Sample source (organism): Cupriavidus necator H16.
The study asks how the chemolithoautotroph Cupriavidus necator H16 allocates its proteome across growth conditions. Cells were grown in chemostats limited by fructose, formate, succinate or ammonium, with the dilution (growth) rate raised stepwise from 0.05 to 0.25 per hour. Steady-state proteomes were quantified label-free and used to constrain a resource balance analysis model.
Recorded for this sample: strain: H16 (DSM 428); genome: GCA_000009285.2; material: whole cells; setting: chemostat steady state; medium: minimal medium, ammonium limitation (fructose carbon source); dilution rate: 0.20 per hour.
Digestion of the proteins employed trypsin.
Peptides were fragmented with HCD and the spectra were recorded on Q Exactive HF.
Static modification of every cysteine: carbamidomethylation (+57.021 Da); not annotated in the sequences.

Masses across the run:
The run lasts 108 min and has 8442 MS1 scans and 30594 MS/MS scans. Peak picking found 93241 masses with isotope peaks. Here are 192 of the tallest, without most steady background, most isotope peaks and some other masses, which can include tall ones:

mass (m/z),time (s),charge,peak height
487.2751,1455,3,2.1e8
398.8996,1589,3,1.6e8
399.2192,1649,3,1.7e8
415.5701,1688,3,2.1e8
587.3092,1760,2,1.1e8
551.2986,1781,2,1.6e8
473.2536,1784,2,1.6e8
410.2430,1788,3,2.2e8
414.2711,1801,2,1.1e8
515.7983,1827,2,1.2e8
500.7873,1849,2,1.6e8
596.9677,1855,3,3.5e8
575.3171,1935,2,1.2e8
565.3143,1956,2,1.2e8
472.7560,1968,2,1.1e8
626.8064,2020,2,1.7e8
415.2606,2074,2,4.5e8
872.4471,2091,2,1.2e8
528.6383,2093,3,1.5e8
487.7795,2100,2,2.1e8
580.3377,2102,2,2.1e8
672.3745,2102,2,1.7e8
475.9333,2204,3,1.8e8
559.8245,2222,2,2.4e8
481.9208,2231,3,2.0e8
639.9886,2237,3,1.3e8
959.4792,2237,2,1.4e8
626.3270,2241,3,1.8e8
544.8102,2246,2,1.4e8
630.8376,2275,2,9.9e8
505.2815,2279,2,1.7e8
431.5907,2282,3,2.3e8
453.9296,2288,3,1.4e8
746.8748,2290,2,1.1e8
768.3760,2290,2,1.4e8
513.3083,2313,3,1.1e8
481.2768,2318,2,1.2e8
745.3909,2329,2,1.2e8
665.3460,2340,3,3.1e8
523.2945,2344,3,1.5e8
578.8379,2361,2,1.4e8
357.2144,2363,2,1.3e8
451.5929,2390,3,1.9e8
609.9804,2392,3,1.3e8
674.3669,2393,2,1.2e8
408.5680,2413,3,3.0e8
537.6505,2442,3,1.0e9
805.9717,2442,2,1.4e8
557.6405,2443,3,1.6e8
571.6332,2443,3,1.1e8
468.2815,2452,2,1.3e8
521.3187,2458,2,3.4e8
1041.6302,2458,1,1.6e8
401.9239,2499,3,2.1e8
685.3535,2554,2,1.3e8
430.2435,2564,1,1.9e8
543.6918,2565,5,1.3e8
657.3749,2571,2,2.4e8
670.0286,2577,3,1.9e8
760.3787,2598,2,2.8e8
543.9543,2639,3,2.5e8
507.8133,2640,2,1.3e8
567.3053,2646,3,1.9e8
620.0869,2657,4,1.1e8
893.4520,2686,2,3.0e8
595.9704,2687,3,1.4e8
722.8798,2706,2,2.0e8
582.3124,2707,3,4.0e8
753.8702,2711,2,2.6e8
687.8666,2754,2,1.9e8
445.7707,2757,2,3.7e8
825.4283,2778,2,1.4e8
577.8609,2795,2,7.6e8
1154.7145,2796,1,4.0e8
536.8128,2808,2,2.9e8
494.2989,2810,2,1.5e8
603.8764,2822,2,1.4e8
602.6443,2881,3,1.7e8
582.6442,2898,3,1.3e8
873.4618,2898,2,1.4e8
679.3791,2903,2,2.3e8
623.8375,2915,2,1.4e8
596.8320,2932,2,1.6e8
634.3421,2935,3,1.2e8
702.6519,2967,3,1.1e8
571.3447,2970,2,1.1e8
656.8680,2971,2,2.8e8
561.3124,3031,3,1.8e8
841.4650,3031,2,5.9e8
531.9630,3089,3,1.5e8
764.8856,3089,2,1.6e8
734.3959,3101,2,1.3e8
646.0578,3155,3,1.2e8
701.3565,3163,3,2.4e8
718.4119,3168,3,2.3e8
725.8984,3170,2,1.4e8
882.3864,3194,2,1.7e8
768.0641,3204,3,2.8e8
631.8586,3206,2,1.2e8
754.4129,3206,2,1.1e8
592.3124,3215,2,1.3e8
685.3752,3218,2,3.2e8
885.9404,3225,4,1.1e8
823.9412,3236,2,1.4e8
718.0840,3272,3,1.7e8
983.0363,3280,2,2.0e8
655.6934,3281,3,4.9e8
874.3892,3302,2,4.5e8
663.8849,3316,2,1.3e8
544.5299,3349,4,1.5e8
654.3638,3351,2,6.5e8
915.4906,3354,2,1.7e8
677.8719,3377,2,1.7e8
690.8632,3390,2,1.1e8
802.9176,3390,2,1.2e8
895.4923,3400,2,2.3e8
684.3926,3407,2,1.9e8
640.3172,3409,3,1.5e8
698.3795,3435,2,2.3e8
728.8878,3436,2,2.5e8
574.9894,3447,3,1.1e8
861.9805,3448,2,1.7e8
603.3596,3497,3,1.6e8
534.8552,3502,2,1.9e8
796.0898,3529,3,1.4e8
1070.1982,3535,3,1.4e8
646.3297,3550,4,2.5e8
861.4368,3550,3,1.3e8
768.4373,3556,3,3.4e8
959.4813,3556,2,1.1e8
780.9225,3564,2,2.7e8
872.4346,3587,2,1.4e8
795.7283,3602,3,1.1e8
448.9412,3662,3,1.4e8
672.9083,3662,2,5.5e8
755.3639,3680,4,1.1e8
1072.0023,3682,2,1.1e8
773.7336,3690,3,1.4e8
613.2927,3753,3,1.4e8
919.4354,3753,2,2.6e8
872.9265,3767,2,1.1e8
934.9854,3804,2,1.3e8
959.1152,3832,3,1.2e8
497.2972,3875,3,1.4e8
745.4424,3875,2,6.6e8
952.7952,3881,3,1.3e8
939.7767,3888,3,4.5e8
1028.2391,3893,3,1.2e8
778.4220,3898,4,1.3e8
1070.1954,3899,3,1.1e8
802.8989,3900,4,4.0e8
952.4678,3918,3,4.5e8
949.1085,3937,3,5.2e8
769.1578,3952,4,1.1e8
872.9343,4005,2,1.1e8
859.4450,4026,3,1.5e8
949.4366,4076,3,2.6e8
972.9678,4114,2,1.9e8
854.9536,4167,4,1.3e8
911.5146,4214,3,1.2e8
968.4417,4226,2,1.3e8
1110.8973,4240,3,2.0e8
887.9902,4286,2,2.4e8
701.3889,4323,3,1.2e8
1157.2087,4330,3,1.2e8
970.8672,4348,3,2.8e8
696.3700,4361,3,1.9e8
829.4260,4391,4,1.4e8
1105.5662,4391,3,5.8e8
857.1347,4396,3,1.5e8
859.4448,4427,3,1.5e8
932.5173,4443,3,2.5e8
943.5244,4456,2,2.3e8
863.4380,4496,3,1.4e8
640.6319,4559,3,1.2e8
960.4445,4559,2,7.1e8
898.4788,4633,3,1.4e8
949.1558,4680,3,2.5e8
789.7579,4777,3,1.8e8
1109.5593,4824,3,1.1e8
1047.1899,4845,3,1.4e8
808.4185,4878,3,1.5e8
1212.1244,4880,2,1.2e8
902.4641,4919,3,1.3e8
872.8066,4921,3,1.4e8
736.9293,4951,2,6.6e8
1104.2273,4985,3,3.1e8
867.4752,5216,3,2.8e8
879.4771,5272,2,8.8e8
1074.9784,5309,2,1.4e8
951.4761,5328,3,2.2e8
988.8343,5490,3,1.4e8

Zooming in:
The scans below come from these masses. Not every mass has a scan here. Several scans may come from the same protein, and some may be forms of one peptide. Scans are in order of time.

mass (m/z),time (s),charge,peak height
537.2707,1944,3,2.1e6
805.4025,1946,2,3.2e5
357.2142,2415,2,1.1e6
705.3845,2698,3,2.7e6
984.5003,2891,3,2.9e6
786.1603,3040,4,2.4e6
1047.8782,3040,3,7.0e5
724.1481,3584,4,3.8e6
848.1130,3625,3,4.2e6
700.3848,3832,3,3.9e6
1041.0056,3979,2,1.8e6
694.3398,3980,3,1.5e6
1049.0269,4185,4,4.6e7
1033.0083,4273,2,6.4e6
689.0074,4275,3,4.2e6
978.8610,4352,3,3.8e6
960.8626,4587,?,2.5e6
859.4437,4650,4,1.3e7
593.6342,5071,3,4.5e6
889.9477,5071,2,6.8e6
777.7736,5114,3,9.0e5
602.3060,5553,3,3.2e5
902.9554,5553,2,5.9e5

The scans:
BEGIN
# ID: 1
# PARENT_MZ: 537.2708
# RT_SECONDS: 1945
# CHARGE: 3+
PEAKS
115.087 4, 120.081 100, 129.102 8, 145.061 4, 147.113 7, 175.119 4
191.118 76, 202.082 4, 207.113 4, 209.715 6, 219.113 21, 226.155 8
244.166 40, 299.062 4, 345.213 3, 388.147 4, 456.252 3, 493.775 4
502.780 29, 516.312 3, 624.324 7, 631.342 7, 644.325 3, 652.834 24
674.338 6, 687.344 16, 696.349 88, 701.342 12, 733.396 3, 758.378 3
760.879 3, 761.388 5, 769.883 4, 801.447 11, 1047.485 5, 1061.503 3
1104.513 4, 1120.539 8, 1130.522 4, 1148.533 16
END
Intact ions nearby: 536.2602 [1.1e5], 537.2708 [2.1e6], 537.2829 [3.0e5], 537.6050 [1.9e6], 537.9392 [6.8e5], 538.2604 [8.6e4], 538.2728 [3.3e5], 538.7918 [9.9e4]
Fragment matches: y1 +K (147.113) | y2 +P (244.166) | y3 +T (345.213) | y8(2+) (502.780) | y11(2+) +GAD (624.324) | y12(2+) +G (652.834) | y13(2+) +S (696.349) | y14(2+) +F (769.883) | b2 +AF (219.113) | y1-H2O (129.102) | y2-H2O (226.155) | y8-H2O(2+) (493.775) | y12-NH3(2+) (644.325) | y13-H2O(2+) (687.344) | y14-H2O(2+) (760.879) | a2 (191.118) | internal SG (145.061) | internal SGG (202.082) | imm. F (120.081)
Peptide call: AFSGGADIREFNTPK - 99%
From: 3-hydroxyacyl-CoA dehydrogenase (H16_A1526, Q0KBG3)

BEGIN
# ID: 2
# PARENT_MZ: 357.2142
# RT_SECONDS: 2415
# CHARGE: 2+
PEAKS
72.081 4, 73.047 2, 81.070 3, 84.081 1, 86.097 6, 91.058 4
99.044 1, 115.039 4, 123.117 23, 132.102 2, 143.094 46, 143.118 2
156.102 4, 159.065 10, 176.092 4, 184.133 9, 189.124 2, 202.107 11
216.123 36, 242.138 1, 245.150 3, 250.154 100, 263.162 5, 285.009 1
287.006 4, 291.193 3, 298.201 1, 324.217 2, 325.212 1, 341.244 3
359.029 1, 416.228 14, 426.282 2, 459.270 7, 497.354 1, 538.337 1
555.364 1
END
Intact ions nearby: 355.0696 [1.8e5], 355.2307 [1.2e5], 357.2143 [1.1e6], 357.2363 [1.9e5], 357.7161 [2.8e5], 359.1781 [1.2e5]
Fragment matches: nothing assigned
Peptide call: not identified

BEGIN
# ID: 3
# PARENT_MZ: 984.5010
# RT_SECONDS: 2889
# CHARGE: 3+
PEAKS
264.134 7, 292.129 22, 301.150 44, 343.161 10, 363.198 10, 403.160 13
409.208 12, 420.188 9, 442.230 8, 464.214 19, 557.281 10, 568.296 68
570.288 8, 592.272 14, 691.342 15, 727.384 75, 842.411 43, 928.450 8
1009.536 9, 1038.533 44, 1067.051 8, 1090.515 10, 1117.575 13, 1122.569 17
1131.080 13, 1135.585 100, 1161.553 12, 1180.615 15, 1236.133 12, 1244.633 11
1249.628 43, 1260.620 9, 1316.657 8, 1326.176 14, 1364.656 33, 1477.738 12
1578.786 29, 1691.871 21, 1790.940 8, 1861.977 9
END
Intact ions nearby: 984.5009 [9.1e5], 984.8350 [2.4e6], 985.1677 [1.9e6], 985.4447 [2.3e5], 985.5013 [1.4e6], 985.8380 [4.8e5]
Fragment matches: y3 +STR (363.198) | y5 +GH (557.281) | y7 +GL (727.384) | y8 +N[+0.9840] (842.411) | y10 +PV (1038.533) | y11 +P (1135.585) | y11(2+) (568.296) | y12 +N (1249.628) | y13 +D (1364.656) | y14 +L (1477.738) | y15 +T (1578.786) | y16 +I (1691.871) | y17 +V (1790.940) | y18 +A (1861.977) | y20(2+) +GV (1009.536) | y21(2+) +D (1067.051) | y22(2+) +Q (1131.080) | y23(2+) +V (1180.615) | y24(2+) +Q (1244.633) | y25(2+) +Y (1326.176) | b3 +TAQ (301.150) | b4 +Y (464.214) | b5 +Q (592.272) | b6 +V (691.342) | b10 (1090.515) | b11 +A (1161.553) | b12 +V (1260.620) | y11-H2O (1117.575) | y22-NH3(2+) (1122.569) | y24-NH3(2+) (1236.133) | internal QY-CO (264.134) | internal QY (292.129) | internal VQD (343.161) | internal PPVN[+0.9840] (409.208) | internal QYQ (420.188)
Peptide call: TAQYQVQDGVAVITLDNPPVN[+0.9840]GLGHSTR - 99%
From: 3-hydroxyacyl-CoA dehydrogenase (H16_A1526, Q0KBG3)

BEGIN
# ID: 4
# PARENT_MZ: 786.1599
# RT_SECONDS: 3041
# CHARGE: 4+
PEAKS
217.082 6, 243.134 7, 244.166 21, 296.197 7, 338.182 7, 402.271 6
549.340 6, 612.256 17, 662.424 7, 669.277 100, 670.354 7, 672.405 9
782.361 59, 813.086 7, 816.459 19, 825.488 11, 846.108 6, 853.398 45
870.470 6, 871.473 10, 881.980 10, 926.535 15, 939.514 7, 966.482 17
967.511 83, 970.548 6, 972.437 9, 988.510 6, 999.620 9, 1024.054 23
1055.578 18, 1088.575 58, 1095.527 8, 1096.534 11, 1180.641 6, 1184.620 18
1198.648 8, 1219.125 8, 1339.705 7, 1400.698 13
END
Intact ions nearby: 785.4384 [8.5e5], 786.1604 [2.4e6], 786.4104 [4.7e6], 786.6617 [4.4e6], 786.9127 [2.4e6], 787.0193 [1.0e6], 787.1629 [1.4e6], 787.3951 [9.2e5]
Fragment matches: y2 +YR (338.182) | y4 +CN (612.256) | y5 +G (669.277) | y6 +L (782.361) | y7 +A (853.398) | y8 +L (966.482) | y9 +E (1095.527) | b17(2+) (816.459) | b18(2+) +M (881.980) | b21(2+) +GGG (967.511) | b22(2+) +L (1024.054) | b23(2+) +E (1088.575) | b25(2+) +LA (1180.641) | internal LE (243.134) | internal PVV (296.197) | y9 M+1 (1096.534)
Peptide call: VLEGSSKPVVAAVHSVAMGGGLELALGCNYR - 90%
From: 3-hydroxyacyl-CoA dehydrogenase (H16_A1526, Q0KBG3)
Likely interfering peptide: ATSEEETYLFAAIK [z=2] - y4 (402.271) | y5 (549.340) | y6 (662.424) | y7 (825.488) | y8 (926.535) | y9 (1055.578) | y10 (1184.620) | y12 (1400.698)

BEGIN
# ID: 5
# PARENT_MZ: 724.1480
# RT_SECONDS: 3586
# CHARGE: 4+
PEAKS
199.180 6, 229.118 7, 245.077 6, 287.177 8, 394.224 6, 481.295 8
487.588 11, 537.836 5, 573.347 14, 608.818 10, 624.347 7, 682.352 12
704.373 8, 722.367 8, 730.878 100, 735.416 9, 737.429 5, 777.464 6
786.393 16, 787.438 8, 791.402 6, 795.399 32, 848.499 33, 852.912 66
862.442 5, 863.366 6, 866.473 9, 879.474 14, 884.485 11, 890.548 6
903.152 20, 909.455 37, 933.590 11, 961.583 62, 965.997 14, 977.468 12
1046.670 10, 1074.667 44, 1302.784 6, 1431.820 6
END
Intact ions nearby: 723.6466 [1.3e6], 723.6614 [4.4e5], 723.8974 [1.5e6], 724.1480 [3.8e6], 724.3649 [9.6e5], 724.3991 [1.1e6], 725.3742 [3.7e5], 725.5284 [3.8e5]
Fragment matches: nothing assigned
Peptide call: no peptide assigned

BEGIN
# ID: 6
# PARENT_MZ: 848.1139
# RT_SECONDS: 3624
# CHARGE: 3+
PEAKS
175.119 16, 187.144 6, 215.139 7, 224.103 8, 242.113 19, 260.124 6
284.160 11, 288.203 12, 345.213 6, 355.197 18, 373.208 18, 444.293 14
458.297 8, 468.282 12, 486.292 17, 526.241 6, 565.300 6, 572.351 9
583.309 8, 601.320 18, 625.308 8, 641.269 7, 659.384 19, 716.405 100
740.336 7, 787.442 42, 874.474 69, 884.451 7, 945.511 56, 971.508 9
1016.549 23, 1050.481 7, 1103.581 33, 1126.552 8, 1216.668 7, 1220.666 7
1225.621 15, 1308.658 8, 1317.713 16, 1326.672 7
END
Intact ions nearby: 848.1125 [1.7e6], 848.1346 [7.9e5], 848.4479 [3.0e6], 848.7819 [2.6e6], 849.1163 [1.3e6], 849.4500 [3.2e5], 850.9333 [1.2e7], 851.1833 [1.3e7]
Fragment matches: y1 +R (175.119) | y2 +I (288.203) | y4 +GV (444.293) | y5 +Q (572.351) | y6 +S (659.384) | y7 +G (716.405) | y8 +A (787.442) | y9 +S (874.474) | y10 +A (945.511) | y11 +A (1016.549) | y12 +S (1103.581) | y13 +L (1216.668) | y14 +T (1317.713) | y20(2+) (971.508) | b3 +GTT (260.124) | b4 +L (373.208) | b5 +L (486.292) | b6 +D (601.320) | b8 +PW (884.451) | b11 +GNA (1126.552) | b12 +V (1225.621) | b13 +T (1326.672) | b3-H2O (242.113) | b4-H2O (355.197) | b5-H2O (468.282) | b6-H2O (583.309) | b13-H2O (1308.658) | a4 (345.213) | a5 (458.297) | internal TL-CO (187.144) | internal TL (215.139) | internal PWGNA (526.241) | internal PWGNAV (625.308)
Peptide call: GTTLLDPWGNAVTLSAASAGSQGVIR - 99%
From: Prepilin type IV pili (pilS2, Q7WWZ7)

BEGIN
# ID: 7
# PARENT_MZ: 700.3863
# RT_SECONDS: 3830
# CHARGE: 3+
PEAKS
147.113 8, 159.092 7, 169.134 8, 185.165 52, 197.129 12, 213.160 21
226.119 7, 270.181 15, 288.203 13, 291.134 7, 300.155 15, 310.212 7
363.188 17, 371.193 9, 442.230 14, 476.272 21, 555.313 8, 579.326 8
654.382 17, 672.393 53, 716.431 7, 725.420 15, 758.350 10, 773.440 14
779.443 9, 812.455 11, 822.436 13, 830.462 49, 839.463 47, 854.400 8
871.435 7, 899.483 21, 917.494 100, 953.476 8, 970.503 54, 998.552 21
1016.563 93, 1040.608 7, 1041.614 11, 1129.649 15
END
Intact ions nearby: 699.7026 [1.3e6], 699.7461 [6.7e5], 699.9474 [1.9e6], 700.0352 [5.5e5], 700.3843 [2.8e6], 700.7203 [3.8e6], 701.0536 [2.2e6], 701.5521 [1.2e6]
Fragment matches: y1 +K (147.113) | y3 +SE (363.188) | y4 +L (476.272) | y6 +PV (672.393) | y7 +T (773.440) | y8 +G (830.462) | y9 +S (917.494) | y10 +V (1016.563) | y11 +I (1129.649) | b2 +VI (213.160) | b3 +G (270.181) | b7 (654.382) | b8 +A (725.420) | b9 +N (839.463) | b10 +M (970.503) | y8-H2O (812.455) | y9-H2O (899.483) | y10-H2O (998.552) | b9-NH3 (822.436) | b10-NH3 (953.476) | a2 (185.165) | internal PV-CO (169.134) | internal PV (197.129) | internal GLE (300.155) | internal PVL (310.212) | internal GLEA (371.193)
Peptide call: VIGLEAAANMIVSGTPVLSEK - 99%
From: 3-hydroxyacyl-CoA dehydrogenase (H16_A1526, Q0KBG3)

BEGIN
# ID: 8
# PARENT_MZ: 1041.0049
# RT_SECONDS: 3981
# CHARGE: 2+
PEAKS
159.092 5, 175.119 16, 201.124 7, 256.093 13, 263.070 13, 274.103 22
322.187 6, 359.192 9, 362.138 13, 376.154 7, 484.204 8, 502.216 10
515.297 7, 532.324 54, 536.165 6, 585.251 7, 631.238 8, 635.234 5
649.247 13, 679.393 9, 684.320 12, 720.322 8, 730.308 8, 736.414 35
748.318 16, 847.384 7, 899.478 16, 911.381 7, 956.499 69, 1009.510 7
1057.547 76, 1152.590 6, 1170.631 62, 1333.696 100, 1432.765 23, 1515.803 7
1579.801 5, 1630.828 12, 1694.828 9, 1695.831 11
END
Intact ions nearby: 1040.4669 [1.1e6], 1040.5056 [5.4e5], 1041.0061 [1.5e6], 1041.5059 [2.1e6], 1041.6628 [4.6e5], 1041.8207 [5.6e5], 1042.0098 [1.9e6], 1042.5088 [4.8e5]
Fragment matches: y1 +R (175.119) | y2 +F (322.187) | y4 +PL (532.324) | y5 +F (679.393) | y6 +G (736.414) | y7 +Y (899.478) | y8 +G (956.499) | y9 +T (1057.547) | y10 +L (1170.631) | y11 +Y (1333.696) | y12 +V (1432.765) | y13 +M[+15.9949] (1579.801) | y14 +D (1694.828) | b3 +ASD (274.103) | b5 +ID (502.216) | b6 +M[+15.9949] (649.247) | b7 +V (748.318) | b8 +Y (911.381) | y4-NH3 (515.297) | y13-CH4SO (1515.803) | y14-CH4SO (1630.828) | b3-H2O (256.093) | b5-H2O (484.204) | b6-CH4SO (585.251) | b6-H2O (631.238) | b7-CH4SO (684.320) | b7-H2O (730.308) | b8-CH4SO (847.384) | b16-CH4SO (1695.831) | a7 (720.322) | internal DM[+15.9949] (263.070) | internal DM[+15.9949]V (362.138) | internal IDM[+15.9949] (376.154)
Peptide call: ASDIDM[+15.9949]VYLTGYGFPLFR - 99%
From: 3-hydroxyacyl-CoA dehydrogenase (H16_A1526, Q0KBG3)

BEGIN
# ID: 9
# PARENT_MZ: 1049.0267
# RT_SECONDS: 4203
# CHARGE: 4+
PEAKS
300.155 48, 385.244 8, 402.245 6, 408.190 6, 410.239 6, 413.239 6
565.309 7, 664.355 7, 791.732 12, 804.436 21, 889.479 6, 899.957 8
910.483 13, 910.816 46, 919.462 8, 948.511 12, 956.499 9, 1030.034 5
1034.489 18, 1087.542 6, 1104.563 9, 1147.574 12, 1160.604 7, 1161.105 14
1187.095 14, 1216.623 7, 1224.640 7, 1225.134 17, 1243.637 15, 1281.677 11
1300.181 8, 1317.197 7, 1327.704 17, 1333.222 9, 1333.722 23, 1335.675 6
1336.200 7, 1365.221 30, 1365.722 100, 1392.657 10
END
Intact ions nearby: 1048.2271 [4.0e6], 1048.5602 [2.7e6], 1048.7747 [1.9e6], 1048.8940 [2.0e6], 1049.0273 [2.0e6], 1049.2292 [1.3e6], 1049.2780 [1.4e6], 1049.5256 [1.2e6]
Fragment matches: nothing assigned
Peptide call: none found

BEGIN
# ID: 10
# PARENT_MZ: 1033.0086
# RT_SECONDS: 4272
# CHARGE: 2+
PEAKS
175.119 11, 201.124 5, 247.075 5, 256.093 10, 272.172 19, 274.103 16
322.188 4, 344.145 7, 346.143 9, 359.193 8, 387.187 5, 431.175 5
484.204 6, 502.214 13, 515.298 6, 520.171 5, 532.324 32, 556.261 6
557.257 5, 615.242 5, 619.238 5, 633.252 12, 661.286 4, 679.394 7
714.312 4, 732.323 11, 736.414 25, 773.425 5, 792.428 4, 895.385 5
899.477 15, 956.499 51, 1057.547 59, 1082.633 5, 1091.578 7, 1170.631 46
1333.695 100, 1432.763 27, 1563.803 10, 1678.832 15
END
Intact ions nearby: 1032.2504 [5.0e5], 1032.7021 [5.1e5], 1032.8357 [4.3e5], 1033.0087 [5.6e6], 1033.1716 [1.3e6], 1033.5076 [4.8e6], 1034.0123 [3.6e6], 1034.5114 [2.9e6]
Compared with scan 8, this peptide measures about 15.99 Da lighter. Recurring here: scan 8's y5, y6, y7, y8, y9, y10, y11 and y12. Shifted by that mass: scan 8's b6 to 633.252, b7 to 732.323, b8 to 895.385, y13 to 1563.803, y14 to 1678.832.
Fragment matches: y1 +R (175.119) | y2 +F (322.188) | y4 +PL (532.324) | y5 +F (679.394) | y6 +G (736.414) | y7 +Y (899.477) | y8 +G (956.499) | y9 +T (1057.547) | y10 +L (1170.631) | y11 +Y (1333.695) | y12 +V (1432.763) | y13 +M (1563.803) | y14 +D (1678.832) | b3 +ASD (274.103) | b4 +I (387.187) | b5 +D (502.214) | b6 +M (633.252) | b7 +V (732.323) | b8 +Y (895.385) | y4-NH3 (515.298) | b3-H2O (256.093) | b5-H2O (484.204) | b6-H2O (615.242) | b7-H2O (714.312) | a4 (359.193) | internal DM (247.075) | internal DID (344.145) | internal DMV (346.143) | internal SDID (431.175)
Peptide call: ASDIDMVYLTGYGFPLFR - 99%
From: 3-hydroxyacyl-CoA dehydrogenase (H16_A1526, Q0KBG3)

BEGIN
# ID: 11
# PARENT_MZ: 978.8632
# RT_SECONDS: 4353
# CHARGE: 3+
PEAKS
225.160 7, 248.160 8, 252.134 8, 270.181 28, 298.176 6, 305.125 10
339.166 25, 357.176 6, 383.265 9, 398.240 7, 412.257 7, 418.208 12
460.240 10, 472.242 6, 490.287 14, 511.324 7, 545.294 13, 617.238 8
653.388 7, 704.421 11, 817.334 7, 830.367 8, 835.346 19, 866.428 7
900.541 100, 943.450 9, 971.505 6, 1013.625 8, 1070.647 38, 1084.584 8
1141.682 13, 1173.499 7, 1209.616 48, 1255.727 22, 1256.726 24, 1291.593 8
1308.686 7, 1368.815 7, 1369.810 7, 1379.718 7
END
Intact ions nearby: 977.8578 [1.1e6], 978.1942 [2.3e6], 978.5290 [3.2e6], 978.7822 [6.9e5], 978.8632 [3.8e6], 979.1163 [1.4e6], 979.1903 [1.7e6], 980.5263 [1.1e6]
Fragment matches: y2 +TK (248.160) | y4 +LE (490.287) | y6 +TI (704.421) | y8 +PV (900.541) | y9 +I (1013.625) | y10 +G (1070.647) | y11 +A (1141.682) | y12 +N (1255.727) | y13 +L (1368.815) | b3 +VAV (270.181) | b4 +I (383.265) | b6 +GA (511.324) | b12 (971.505) | b13 +I (1084.584) | internal PVT (298.176) | internal PVTILE (653.388) | y12 M+1 (1256.726) | y13 M+1 (1369.810)
Peptide call: VAVIGAGTMGGGISMNFLNAGIPVTILETK at M+3 - 90%
From: 3-hydroxyacyl-CoA dehydrogenase (H16_A1526, Q0KBG3)

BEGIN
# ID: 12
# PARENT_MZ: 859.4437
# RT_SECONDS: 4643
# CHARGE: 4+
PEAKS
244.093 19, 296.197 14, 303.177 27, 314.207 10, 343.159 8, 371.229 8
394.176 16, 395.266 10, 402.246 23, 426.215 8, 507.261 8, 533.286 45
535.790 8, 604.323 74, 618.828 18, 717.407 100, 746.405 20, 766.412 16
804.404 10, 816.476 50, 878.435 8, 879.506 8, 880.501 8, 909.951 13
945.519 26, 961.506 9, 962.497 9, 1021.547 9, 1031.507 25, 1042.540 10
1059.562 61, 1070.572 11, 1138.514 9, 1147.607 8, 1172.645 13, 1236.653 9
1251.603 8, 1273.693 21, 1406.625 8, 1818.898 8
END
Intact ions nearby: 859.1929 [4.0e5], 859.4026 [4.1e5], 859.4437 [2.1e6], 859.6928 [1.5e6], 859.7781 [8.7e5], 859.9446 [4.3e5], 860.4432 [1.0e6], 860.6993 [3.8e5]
Fragment matches: nothing assigned
Peptide call: no confident match

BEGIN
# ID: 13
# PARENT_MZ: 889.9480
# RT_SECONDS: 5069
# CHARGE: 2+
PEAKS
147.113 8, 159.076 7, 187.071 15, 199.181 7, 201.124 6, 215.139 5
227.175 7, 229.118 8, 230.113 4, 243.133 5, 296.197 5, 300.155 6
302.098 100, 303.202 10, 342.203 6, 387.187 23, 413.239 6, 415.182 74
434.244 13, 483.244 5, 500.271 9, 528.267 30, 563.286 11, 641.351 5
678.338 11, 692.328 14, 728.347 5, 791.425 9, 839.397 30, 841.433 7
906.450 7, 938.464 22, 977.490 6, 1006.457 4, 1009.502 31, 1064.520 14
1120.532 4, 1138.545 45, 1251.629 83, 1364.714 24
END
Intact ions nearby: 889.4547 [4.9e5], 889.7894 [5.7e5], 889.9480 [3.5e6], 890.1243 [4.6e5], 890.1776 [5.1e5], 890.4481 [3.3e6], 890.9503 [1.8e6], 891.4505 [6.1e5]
Fragment matches: y1 +K (147.113) | y3 +GV (303.202) | y4 +M (434.244) | y5 +E (563.286) | y6 +E (692.328) | y7 +F (839.397) | y8 +V (938.464) | y9 +A (1009.502) | y10 +E (1138.545) | y11 +I (1251.629) | y12 +I (1364.714) | b2 +DA (187.071) | b3 +D (302.098) | b4 +L (415.182) | b5 +I (528.267) | b6 +I (641.351) | b8 +EA (841.433) | y10-H2O (1120.532) | a2 (159.076) | a4 (387.187) | a5 (500.271) | internal LI-CO (199.181) | internal DL-CO (201.124) | internal IE-CO (215.139) | internal LI (227.175) | internal DL (229.118) | internal IE (243.133) | internal ADL (300.155) | internal DLI (342.203) | internal ADLI (413.239)
Peptide call: DADLIIEAVFEEMGVK - 99%
From: 3-hydroxyacyl-CoA dehydrogenase (H16_A1526, Q0KBG3)

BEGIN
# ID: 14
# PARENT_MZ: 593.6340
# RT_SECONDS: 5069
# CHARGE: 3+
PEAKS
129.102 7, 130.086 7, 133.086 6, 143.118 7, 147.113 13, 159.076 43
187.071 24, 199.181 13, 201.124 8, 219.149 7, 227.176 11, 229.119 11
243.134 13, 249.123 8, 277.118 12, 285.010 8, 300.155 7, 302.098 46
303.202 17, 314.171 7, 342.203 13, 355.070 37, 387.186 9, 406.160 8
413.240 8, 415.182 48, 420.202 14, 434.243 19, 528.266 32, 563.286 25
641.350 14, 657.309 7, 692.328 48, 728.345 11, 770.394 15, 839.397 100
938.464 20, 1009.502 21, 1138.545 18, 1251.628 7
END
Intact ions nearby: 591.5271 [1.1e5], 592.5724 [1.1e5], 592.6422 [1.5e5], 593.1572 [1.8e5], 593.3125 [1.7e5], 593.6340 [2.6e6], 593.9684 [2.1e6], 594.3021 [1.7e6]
Same neutral mass as scan 13, at another charge and at about the same time. The peaks in common include scan 13's y4, y5, y6, y7, y8, y9, y10 and y11.
Fragment matches: y1 +K (147.113) | y3 +GV (303.202) | y4 +M (434.243) | y5 +E (563.286) | y6 +E (692.328) | y7 +F (839.397) | y7(2+) (420.202) | y8 +V (938.464) | y9 +A (1009.502) | y10 +E (1138.545) | y11 +I (1251.628) | b2 +DA (187.071) | b3 +D (302.098) | b4 +L (415.182) | b5 +I (528.266) | b6 +I (641.350) | b7 +E (770.394) | y1-H2O (129.102) | y1-NH3 (130.086) | a2 (159.076) | a4 (387.186) | internal LI-CO (199.181) | internal DL-CO (201.124) | internal LI (227.176) | internal DL (229.119) | internal IE (243.134) | internal FE-CO (249.123) | internal FE (277.118) | internal ADL (300.155) | internal IEA (314.171) | internal DLI (342.203) | internal FEE (406.160) | internal ADLI (413.240)
Peptide call: DADLIIEAVFEEMGVK - 99%
From: 3-hydroxyacyl-CoA dehydrogenase (H16_A1526, Q0KBG3)

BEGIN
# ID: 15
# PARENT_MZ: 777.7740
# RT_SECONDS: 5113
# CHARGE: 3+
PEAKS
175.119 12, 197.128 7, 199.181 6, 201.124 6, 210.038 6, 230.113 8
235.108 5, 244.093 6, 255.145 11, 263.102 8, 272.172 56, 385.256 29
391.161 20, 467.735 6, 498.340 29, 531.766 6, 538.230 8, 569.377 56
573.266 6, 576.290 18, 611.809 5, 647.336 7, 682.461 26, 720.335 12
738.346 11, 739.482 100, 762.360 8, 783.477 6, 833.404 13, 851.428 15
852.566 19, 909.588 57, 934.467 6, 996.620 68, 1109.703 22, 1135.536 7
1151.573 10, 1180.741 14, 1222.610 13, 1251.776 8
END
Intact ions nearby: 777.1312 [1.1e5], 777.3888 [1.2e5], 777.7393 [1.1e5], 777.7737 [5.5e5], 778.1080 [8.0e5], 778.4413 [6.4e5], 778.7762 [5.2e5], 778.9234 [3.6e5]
Fragment matches: y1 +R (175.119) | y2 +P (272.172) | y3 +I (385.256) | y4 +L (498.340) | y5 +A (569.377) | y6 +I (682.461) | y7 +G (739.482) | y8 +L (852.566) | y9 +G (909.588) | y10 +S (996.620) | y11 +L (1109.703) | y12 +A (1180.741) | y13 +A (1251.776) | b2 +FD (263.102) | b3 +Q (391.161) | b4 +F (538.230) | b6 +SL (738.346) | b7 +L (851.428) | b10 +TQA (1151.573) | b11 +A (1222.610) | y2-NH3 (255.145) | b6-H2O (720.335) | b8-H2O (934.467) | a2 (235.108) | internal SL (201.124) | internal TQ (230.113) | internal DQ (244.093)
Peptide call: FDQFSLLTQAALSGLGIALIPR - 99%
From: LysR family transcriptional regulator (H16_A1111, Q0KCL9)

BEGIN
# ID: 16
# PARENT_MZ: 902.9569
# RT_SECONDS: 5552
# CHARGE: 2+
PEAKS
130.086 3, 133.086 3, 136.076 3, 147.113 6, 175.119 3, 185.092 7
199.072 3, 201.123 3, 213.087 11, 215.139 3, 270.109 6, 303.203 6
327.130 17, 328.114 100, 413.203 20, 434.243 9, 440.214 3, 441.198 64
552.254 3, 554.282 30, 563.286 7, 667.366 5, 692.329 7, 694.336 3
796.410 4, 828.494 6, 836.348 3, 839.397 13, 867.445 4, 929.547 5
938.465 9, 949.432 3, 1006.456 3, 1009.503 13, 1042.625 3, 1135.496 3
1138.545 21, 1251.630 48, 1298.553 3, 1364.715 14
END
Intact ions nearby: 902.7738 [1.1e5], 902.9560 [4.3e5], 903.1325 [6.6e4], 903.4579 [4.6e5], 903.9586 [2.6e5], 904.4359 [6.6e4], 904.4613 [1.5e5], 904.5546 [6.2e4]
Against scan 13, this peptide measures about 26.02 Da heavier. Recurring here: that scan's y5, y6, y7, y8, y9, y10, y11 and y12. Shifted by that mass: scan 13's b2 to 213.087, b3 to 328.114, b4 to 441.198, b5 to 554.282, b6 to 667.366.
Fragment matches: y1 +K (147.113) | y3 +GV (303.203) | y4 +M (434.243) | y5 +E (563.286) | y6 +E (692.329) | y7 +F (839.397) | y8 +V (938.465) | y9 +A (1009.503) | y10 +E (1138.545) | y11 +I (1251.630) | y12 +I (1364.715) | b2 +[+26.0157]-DA (213.087) | b3 +D (328.114) | b4 +L (441.198) | b5 +I (554.282) | b6 +I (667.366) | b7 +E (796.410) | b8 +A (867.445) | y1-NH3 (130.086) | a2 (185.092) | a4 (413.203)
Peptide call: [+26.0157]-DADLIIEAVFEEMGVK - 90%
From: 3-hydroxyacyl-CoA dehydrogenase (H16_A1526, Q0KBG3)

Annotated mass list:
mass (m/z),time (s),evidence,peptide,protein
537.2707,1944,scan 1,AFSGGADIREFNTPK,3-hydroxyacyl-CoA dehydrogenase (Q0KBG3)
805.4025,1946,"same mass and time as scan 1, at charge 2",AFSGGADIREFNTPK,3-hydroxyacyl-CoA dehydrogenase (Q0KBG3)
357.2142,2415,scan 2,unknown,-
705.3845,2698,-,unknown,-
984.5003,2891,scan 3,TAQYQVQDGVAVITLDNPPVN[+0.9840]GLGHSTR,3-hydroxyacyl-CoA dehydrogenase (Q0KBG3)
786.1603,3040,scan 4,VLEGSSKPVVAAVHSVAMGGGLELALGCNYR,3-hydroxyacyl-CoA dehydrogenase (Q0KBG3)
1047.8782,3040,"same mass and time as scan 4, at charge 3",VLEGSSKPVVAAVHSVAMGGGLELALGCNYR,3-hydroxyacyl-CoA dehydrogenase (Q0KBG3)
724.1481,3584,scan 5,unknown,-
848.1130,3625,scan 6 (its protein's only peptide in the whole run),GTTLLDPWGNAVTLSAASAGSQGVIR,pilS2 (rests on one peptide)
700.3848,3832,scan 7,VIGLEAAANMIVSGTPVLSEK,3-hydroxyacyl-CoA dehydrogenase (Q0KBG3)
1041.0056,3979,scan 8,ASDIDM[+15.9949]VYLTGYGFPLFR,3-hydroxyacyl-CoA dehydrogenase (Q0KBG3)
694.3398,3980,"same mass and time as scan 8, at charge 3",ASDIDM[+15.9949]VYLTGYGFPLFR,3-hydroxyacyl-CoA dehydrogenase (Q0KBG3)
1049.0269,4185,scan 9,unknown,-
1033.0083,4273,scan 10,ASDIDMVYLTGYGFPLFR,3-hydroxyacyl-CoA dehydrogenase (Q0KBG3)
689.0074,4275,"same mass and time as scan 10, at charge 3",ASDIDMVYLTGYGFPLFR,3-hydroxyacyl-CoA dehydrogenase (Q0KBG3)
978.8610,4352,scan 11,VAVIGAGTMGGGISMNFLNAGIPVTILETK at M+3,3-hydroxyacyl-CoA dehydrogenase (Q0KBG3)
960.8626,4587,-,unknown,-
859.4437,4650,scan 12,unknown,-
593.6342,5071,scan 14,DADLIIEAVFEEMGVK,3-hydroxyacyl-CoA dehydrogenase (Q0KBG3)
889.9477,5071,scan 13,DADLIIEAVFEEMGVK,3-hydroxyacyl-CoA dehydrogenase (Q0KBG3)
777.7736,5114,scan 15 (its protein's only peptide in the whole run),FDQFSLLTQAALSGLGIALIPR,LysR family transcriptional regulator (Q0KCL9) (rests on one peptide)
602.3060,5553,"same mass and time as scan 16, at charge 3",[+26.0157]-DADLIIEAVFEEMGVK,3-hydroxyacyl-CoA dehydrogenase (Q0KBG3)
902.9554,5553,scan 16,[+26.0157]-DADLIIEAVFEEMGVK,3-hydroxyacyl-CoA dehydrogenase (Q0KBG3)

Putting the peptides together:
- Scans 1, 3, 4, 7, 8, 10, 11, 13, 14 and 16: 7 peptides of 3-hydroxyacyl-CoA dehydrogenase (H16_A1526, Q0KBG3). These scans cover residues 2-29, 56-70, 83-113, 143-163, 295-324, 371-386 and 627-644 of its 693 residues.